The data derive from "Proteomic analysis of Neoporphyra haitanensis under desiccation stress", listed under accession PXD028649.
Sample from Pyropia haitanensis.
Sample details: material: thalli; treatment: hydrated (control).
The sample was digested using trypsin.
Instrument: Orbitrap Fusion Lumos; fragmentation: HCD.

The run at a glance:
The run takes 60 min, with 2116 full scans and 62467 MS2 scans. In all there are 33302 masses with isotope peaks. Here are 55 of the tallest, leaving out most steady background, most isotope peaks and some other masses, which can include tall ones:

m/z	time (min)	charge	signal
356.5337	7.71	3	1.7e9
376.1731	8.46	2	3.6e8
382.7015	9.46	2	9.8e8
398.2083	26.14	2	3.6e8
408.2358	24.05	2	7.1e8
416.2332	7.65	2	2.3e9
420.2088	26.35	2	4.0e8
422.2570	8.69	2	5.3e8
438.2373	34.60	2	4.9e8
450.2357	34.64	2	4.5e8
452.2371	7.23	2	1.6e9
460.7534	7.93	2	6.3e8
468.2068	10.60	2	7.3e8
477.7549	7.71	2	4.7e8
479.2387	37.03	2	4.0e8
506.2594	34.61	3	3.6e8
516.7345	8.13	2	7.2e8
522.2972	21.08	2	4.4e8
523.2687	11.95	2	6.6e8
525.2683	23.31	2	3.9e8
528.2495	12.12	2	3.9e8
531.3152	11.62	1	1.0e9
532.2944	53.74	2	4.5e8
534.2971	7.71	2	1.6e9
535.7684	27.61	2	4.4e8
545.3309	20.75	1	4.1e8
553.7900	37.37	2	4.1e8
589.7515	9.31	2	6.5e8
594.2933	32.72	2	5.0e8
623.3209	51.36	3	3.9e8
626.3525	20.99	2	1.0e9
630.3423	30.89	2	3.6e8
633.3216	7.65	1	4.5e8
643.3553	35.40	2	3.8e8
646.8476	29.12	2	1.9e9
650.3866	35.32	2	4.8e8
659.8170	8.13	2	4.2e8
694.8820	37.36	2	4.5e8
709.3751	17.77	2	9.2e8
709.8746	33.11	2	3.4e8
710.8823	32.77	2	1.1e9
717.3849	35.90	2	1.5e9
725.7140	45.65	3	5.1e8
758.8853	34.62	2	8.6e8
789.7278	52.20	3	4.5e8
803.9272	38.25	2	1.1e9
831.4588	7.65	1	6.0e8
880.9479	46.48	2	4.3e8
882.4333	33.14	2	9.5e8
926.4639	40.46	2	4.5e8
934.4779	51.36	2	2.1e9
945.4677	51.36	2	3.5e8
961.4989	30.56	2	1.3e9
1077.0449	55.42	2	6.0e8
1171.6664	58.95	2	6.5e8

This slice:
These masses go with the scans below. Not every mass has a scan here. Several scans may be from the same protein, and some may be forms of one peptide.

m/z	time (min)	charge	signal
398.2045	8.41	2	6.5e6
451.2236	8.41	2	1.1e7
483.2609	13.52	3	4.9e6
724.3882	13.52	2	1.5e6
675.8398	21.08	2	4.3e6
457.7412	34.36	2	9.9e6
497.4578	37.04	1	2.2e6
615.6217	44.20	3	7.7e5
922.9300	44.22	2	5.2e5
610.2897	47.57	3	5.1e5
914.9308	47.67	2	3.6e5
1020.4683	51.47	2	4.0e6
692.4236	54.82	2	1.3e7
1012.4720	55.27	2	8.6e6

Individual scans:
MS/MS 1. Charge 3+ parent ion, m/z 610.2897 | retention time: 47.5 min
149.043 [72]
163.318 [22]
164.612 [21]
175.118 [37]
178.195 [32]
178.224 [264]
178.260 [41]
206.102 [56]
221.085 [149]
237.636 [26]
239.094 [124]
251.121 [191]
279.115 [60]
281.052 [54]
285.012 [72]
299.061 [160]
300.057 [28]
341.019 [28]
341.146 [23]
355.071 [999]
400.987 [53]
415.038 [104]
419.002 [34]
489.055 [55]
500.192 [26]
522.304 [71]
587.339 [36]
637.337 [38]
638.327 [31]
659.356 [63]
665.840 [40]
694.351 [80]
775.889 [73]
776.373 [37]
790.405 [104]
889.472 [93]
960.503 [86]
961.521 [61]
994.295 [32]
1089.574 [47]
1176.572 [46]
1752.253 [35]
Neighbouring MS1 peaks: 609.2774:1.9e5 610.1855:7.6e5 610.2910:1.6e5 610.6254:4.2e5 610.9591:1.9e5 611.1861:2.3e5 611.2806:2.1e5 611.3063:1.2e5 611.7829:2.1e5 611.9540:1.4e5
Top candidate: MFYGGPSEAVMHAIYR
P(correct): 0.99
Lower-ranked matches: none in contention
From: Sulfate adenylyltransferase (atps, Q60FC6, Pyropia yezoensis)
Peak labels: 251.12 (a2), 790.41 (y6), 889.47 (y7), 960.50 (y8), 694.35 (y13^2), 775.89 (y14^2), 522.30 (y4), 659.36 (y5), 279.12 (b2), 1176.57 (y10), 665.84 (y12^2), 175.12 (y1)

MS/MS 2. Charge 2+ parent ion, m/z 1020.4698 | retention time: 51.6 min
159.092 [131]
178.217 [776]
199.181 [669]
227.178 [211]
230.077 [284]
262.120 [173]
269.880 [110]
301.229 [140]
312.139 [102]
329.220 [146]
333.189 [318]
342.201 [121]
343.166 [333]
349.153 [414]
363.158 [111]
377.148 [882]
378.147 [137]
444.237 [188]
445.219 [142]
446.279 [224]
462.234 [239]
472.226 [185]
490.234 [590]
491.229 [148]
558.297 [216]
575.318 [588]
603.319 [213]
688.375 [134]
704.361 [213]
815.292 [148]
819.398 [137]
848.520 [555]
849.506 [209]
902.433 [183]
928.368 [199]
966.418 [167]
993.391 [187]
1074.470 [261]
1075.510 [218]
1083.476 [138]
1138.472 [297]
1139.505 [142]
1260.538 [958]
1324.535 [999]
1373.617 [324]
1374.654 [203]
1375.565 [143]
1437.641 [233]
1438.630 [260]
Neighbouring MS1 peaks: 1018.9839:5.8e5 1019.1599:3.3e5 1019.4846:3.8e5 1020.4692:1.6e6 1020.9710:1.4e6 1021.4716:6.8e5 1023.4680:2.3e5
Top candidate: LIDGGFIGEGDM[+15.9949]DEELWK
P(correct): 0.99
Lower-ranked matches: none in contention
From: Sulfate adenylyltransferase (atps, Q60FC6, Pyropia yezoensis)
Peak labels: 1324.54 (y11), 1260.54 (y11-CH4SO), 377.15 (DGGF internal), 199.18 (a2), 575.32 (y4), 1373.62 (y12-CH4SO), 333.19 (y2), 1138.47 (y9), 230.08 (DGG internal), 1074.47 (y9-CH4SO), 1437.64 (y12), 446.28 (y3), 558.30 (y4-NH3), 603.32 (b6), 704.36 (y5), 227.18 (b2), 262.12 (GGF internal), 966.42 (y7), 819.40 (y6), 159.09 (Imm-W), 342.20 (b3)

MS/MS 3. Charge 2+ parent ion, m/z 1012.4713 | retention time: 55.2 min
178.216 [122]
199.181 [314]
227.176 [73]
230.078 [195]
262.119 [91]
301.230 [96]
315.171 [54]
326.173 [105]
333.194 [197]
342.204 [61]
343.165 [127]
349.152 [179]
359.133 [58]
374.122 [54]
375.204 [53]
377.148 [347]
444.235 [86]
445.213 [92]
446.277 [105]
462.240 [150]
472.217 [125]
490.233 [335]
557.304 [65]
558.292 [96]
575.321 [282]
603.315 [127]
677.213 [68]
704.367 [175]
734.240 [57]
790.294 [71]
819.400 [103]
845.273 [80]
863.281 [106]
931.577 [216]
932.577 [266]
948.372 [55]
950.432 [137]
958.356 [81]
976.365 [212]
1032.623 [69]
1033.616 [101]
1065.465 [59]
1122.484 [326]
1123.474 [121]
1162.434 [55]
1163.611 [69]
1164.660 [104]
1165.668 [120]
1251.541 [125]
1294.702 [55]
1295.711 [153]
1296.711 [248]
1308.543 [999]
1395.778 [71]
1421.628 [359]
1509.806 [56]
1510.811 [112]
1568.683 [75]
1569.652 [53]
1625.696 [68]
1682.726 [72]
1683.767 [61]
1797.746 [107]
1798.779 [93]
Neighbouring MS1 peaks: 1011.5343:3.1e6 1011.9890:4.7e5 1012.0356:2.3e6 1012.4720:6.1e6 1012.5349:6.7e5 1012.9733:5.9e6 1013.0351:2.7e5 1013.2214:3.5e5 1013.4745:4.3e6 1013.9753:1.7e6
Against scan 2, this peptide measures about 16.00 Da lighter. Shared peaks include scan 2's b2, b3, b6, y2, y3, y4, y5 and y6. Shifted by that mass: scan 2's y7 to 950.43, y9 to 1122.48, y11 to 1308.54, y12 to 1421.63.
Top candidate: LIDGGFIGEGDMDEELWK
P(correct): 0.99
Lower-ranked matches: none in contention
From: Sulfate adenylyltransferase (atps, Q60FC6, Pyropia yezoensis)
Peak labels: 1308.54 (y11), 1421.63 (y12), 377.15 (DGGF internal), 1122.48 (y9), 199.18 (a2), 575.32 (y4), 333.19 (y2), 230.08 (DGG internal), 704.37 (y5), 950.43 (y7), 343.17 (IDGG internal), 603.32 (b6), 1251.54 (y10), 1797.75 (y16), 446.28 (y3), 819.40 (y6), 558.29 (y4-NH3), 262.12 (GGF internal), 1568.68 (y13), 227.18 (b2), 1682.73 (y15), 1625.70 (y14), 557.30 (y4-H2O), 342.20 (b3), 1065.47 (y8), 374.12 (DEE internal), 375.20 (GGFI internal)

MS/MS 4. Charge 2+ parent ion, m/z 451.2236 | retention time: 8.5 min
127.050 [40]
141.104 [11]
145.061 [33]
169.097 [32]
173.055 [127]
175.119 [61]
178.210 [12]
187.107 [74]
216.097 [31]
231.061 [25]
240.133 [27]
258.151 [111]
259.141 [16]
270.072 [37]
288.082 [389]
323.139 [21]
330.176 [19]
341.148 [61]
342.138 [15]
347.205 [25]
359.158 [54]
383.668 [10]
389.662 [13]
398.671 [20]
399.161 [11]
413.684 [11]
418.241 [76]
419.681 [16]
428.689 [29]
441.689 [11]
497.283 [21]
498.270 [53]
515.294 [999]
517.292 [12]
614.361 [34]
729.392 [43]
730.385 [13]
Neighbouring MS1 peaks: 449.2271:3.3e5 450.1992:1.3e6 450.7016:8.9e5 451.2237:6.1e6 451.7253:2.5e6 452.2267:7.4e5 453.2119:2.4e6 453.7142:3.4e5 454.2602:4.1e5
Top candidate: GDDVPAATR
P(correct): 0.99
Lower-ranked matches: none in contention
From: Sulfate adenylyltransferase (atps, Q60FC6, Pyropia yezoensis)
Peak labels: 515.29 (y5), 288.08 (b3), 173.06 (b2), 258.15 (y5^2), 418.24 (y4), 175.12 (y1), 498.27 (y5-NH3), 729.39 (y7), 270.07 (b3-H2O), 614.36 (y6), 145.06 (a2), 169.10 (PA internal), 240.13 (PAA internal), 347.21 (y3), 231.06 (DD internal), 497.28 (y5-H2O), 330.18 (y3-NH3), 259.14 (y2-NH3), 141.10 (PA-CO internal)

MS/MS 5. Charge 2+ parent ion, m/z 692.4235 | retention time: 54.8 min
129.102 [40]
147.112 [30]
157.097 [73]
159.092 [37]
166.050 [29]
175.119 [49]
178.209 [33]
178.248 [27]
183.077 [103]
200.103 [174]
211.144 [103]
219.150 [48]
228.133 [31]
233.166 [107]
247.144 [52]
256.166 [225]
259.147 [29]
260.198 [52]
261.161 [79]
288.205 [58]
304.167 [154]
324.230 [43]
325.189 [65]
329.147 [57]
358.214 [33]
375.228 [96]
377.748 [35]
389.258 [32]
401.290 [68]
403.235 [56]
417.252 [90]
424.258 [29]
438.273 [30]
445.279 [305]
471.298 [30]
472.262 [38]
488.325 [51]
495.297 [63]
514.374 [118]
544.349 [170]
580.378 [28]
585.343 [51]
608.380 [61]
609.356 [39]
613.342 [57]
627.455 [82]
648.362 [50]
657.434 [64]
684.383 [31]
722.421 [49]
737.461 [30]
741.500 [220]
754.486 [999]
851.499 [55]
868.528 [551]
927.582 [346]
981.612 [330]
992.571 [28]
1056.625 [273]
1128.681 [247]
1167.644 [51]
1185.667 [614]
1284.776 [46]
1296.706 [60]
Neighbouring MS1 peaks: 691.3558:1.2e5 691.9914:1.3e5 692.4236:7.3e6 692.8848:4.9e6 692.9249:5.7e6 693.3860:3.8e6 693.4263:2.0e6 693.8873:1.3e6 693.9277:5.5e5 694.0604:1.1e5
Top candidate: VGVFLNPLVGQLK
P(correct): 0.99
Lower-ranked matches: none in contention
From: Sulfate adenylyltransferase (atps, Q60FC6, Pyropia yezoensis)
Peak labels: 754.49 (y7), 868.53 (y8), 981.61 (y9), 445.28 (y4), 1128.68 (y10), 256.17 (b3), 544.35 (y5), 304.17 (GVF internal), 233.17 (FL-CO internal), 211.14 (PL internal), 417.25 (GVFL internal), 261.16 (FL internal), 157.10 (b2), 325.19 (LNP internal), 657.43 (y6), 495.30 (PLVGQ internal), 608.38 (PLVGQL internal), 613.34 (b6-NH3), 403.24 (b4), 851.50 (y8-NH3), 260.20 (y2), 247.14 (VF internal), 219.15 (VF-CO internal), 1284.78 (y12), 129.10 (a2), 377.75 (y7^2), 228.13 (LN internal), 438.27 (LNPL internal), 147.11 (y1), 737.46 (y7-NH3), 424.26 (NPLV internal)
Further peaks fit a co-eluting peptide: AQEEWNILILR, 2+, precursor 692.88. Ions: 175.12 (y1), 200.10 (b2), 288.21 (y2), 329.15 (b3), 401.29 (y3), 514.37 (y4), 627.46 (y5), 741.50 (y6), 927.58 (y7), 1056.63 (y8), 1185.67 (y9)

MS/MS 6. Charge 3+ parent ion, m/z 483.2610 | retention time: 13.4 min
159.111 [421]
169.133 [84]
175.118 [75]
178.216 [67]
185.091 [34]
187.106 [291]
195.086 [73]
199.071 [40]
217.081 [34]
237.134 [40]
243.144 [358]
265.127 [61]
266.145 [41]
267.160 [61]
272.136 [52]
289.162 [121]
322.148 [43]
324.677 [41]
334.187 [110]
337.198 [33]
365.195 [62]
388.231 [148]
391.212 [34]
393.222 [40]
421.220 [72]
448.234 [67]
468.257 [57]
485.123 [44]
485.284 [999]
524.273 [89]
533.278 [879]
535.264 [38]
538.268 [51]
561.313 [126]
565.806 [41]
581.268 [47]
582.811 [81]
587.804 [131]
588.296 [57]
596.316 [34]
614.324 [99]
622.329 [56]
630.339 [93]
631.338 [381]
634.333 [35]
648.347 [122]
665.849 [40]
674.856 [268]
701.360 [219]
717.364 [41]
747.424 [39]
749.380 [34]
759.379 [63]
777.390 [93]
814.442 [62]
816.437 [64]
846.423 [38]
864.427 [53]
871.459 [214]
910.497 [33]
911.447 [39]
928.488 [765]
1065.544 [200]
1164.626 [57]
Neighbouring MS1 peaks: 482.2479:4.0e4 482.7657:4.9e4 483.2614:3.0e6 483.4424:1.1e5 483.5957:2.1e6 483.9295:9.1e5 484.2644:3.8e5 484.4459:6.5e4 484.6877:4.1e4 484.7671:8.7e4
Top candidate: VSPVHGGLSEPVNR
P(correct): 0.99
Lower-ranked matches: none in contention
From: Sulfate adenylyltransferase (atps, Q60FC6, Pyropia yezoensis)
Peak labels: 485.28 (y4), 533.28 (y10^2), 928.49 (y9), 159.11 (a2), 631.34 (y12^2), 243.14 (y4^2), 187.11 (b2), 674.86 (y13^2), 701.36 (y6), 871.46 (y8), 1065.54 (y10), 388.23 (y3), 561.31 (PVHGGL internal), 289.16 (y2), 334.19 (PVH internal), 614.32 (y5), 524.27 (y10-H2O^2), 582.81 (y11^2), 175.12 (y1), 195.09 (HG internal), 421.22 (SPVH internal), 448.23 (PVHGG internal), 816.44 (b9-H2O), 814.44 (y7), 365.20 (HGGL internal), 468.26 (y4-NH3), 1164.63 (y11), 622.33 (y12-H2O^2), 272.14 (y2-NH3), 266.15 (b3-H2O), 665.85 (y13-H2O^2), 199.07 (SE-H2O internal), 237.13 (VH internal), 747.42 (b8), 911.45 (y9-NH3), 634.33 (b7), 391.21 (PVHG internal), 185.09 (SP internal), 217.08 (SE internal), 596.32 (y5-H2O)

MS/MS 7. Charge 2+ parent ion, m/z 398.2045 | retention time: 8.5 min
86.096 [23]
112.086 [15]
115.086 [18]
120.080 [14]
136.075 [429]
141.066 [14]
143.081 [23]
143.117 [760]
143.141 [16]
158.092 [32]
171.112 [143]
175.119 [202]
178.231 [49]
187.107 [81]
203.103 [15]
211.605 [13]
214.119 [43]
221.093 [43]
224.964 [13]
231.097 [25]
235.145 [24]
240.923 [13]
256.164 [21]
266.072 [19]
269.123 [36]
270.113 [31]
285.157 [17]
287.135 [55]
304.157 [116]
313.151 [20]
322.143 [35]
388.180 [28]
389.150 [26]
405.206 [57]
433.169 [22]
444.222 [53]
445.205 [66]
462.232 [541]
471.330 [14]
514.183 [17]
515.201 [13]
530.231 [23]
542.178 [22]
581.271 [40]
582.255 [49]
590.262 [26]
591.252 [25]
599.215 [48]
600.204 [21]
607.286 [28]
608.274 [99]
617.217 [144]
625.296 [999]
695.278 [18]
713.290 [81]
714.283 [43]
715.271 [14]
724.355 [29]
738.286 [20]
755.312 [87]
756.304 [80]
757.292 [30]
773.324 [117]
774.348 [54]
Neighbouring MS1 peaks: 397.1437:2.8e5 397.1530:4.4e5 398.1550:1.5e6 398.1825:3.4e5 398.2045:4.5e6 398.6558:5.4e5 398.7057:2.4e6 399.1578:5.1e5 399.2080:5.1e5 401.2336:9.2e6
Top candidate: AVYGTER
P(correct): 0.99
Lower-ranked matches: none in contention
From: Sulfate adenylyltransferase (atps, Q60FC6, Pyropia yezoensis)
Peak labels: 625.30 (y5), 143.12 (a2), 462.23 (y4), 136.08 (Imm-Y), 175.12 (y1), 171.11 (b2), 304.16 (y2), 608.27 (y5-NH3), 445.21 (y4-NH3), 405.21 (y3), 287.14 (y2-NH3), 444.22 (y4-H2O), 221.09 (YG internal), 158.09 (y1-NH3), 724.36 (y6), 388.18 (y3-NH3), 607.29 (y5-H2O), 231.10 (TE internal), 313.15 (y5^2), 112.09 (Imm-R-NH3), 203.10 (TE-CO internal)

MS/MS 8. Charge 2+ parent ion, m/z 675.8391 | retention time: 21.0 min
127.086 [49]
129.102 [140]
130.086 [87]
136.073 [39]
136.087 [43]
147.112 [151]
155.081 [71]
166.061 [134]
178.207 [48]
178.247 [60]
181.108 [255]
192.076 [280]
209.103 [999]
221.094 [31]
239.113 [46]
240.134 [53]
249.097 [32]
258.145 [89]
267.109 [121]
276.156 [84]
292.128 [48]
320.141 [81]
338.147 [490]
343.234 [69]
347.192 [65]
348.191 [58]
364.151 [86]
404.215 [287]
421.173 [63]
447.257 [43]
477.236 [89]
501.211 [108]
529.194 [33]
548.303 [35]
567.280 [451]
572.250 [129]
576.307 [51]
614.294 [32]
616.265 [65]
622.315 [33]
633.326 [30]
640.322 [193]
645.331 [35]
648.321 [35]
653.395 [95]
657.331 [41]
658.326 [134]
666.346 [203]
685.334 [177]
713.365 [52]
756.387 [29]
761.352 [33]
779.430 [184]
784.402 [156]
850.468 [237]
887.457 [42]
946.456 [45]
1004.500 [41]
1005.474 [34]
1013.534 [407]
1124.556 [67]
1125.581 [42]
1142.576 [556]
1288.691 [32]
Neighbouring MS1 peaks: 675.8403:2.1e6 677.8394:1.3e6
Top candidate: AHEYALVYGAEK
P(correct): 0.99
Lower-ranked matches: none in contention
From: Sulfate adenylyltransferase (atps, Q60FC6, Pyropia yezoensis)
Peak labels: 209.10 (b2), 1142.58 (y10), 338.15 (b3), 567.28 (y5), 1013.53 (y9), 404.22 (y4), 181.11 (a2), 850.47 (y8), 666.35 (y6), 640.32 (y11^2), 779.43 (y7), 685.33 (b6), 784.40 (b7), 147.11 (y1), 129.10 (y1-H2O), 572.25 (b5), 267.11 (HE internal), 501.21 (b4), 258.15 (y2-H2O), 477.24 (EYAL internal), 130.09 (y1-NH3), 364.15 (EYA internal), 276.16 (y2), 1124.56 (y10-H2O), 347.19 (y3), 421.17 (YGAE internal), 348.19 (YAL internal), 292.13 (YGA internal), 239.11 (HE-CO internal), 136.07 (Imm-Y), 249.10 (HE-H2O internal), 221.09 (YG internal)

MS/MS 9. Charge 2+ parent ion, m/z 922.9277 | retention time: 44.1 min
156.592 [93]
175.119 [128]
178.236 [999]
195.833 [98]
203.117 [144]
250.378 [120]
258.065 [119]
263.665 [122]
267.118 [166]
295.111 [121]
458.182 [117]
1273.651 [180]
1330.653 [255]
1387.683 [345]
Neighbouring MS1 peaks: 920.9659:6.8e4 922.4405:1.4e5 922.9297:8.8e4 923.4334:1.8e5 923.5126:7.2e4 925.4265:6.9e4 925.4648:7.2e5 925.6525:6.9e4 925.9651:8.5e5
Top candidate: M[+15.9949]FYGGPSEAVMHAIYR
P(correct): 0.90
Lower-ranked matches: none in contention
From: Sulfate adenylyltransferase (atps, Q60FC6, Pyropia yezoensis)
Peak labels: 1387.68 (y13), 1330.65 (y12), 1273.65 (y11), 267.12 (a2), 175.12 (y1), 295.11 (b2), 458.18 (b3)

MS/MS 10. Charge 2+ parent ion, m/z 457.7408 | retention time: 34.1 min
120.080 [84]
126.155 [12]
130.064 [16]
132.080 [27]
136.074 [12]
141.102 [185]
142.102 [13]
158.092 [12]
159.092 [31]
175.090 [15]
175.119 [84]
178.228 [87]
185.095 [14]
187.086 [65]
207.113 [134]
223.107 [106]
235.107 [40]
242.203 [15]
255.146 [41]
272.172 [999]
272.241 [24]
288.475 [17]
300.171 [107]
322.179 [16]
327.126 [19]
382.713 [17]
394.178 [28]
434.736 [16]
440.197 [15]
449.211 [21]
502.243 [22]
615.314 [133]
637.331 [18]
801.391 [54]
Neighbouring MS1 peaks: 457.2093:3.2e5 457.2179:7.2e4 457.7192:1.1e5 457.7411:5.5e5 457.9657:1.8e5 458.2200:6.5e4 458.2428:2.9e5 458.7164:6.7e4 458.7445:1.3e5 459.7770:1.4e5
Top candidate: LWLDDPR
P(correct): 0.90
Lower-ranked matches: none in contention
From: Sulfate adenylyltransferase (atps, Q60FC6, Pyropia yezoensis)
Peak labels: 272.17 (y2), 615.31 (y5), 300.17 (b2), 175.12 (y1), 801.39 (y6), 255.15 (y2-NH3), 159.09 (Imm-W), 158.09 (y1-NH3)

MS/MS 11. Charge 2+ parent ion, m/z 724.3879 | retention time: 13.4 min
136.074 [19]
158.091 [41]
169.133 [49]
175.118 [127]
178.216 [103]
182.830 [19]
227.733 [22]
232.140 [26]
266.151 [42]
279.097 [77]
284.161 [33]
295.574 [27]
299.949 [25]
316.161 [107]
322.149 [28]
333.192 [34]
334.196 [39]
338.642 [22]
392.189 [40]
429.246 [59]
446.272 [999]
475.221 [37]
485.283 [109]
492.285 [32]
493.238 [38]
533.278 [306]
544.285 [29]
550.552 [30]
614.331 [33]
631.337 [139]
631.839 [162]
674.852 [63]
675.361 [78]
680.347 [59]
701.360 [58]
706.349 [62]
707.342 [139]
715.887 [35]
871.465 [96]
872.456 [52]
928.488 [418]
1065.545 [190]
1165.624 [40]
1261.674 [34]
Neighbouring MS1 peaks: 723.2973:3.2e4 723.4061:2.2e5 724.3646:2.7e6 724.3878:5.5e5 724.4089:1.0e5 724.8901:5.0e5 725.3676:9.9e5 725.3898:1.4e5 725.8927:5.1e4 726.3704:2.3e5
The same neutral mass as scan 6, in a different charge state and at about the same time. Recurring here: that scan's y5, y6, y8, y9, y10, y10^2, y12^2 and y13^2.
Top candidate: VSPVHGGLSEPVNR
P(correct): 0.99
Lower-ranked matches: none in contention
From: Sulfate adenylyltransferase (atps, Q60FC6, Pyropia yezoensis)
Peak labels: 928.49 (y9), 533.28 (y10^2), 1065.55 (y10), 631.84 (y12^2 M+1), 631.34 (y12^2), 175.12 (y1), 485.28 (y4), 871.47 (y8), 674.85 (y13^2), 701.36 (y6), 266.15 (b3-H2O), 158.09 (y1-NH3), 1261.67 (y12), 284.16 (b3), 614.33 (y5)

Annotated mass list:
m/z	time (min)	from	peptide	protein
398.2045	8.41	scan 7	AVYGTER	atps
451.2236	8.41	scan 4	GDDVPAATR	atps
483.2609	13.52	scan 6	VSPVHGGLSEPVNR	atps
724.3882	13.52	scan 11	VSPVHGGLSEPVNR	atps
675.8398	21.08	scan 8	AHEYALVYGAEK	atps
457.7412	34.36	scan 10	LWLDDPR	atps
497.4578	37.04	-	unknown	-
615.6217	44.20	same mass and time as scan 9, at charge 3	M[+15.9949]FYGGPSEAVMHAIYR	atps
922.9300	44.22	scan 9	M[+15.9949]FYGGPSEAVMHAIYR	atps
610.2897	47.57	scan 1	MFYGGPSEAVMHAIYR	atps
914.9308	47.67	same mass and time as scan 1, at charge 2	MFYGGPSEAVMHAIYR	atps
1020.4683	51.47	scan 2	LIDGGFIGEGDM[+15.9949]DEELWK	atps
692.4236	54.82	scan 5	VGVFLNPLVGQLK	atps
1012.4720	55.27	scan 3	LIDGGFIGEGDMDEELWK	atps

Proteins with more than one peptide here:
- Scans 1, 2, 3, 4, 5, 6, 7, 8, 9, 10 and 11: 8 peptides of Sulfate adenylyltransferase (atps, Q60FC6, Pyropia yezoensis). These scans cover residues 4-17, 130-136, 144-150, 203-214, 225-246, 253-270 and 289-304 of its 420 residues.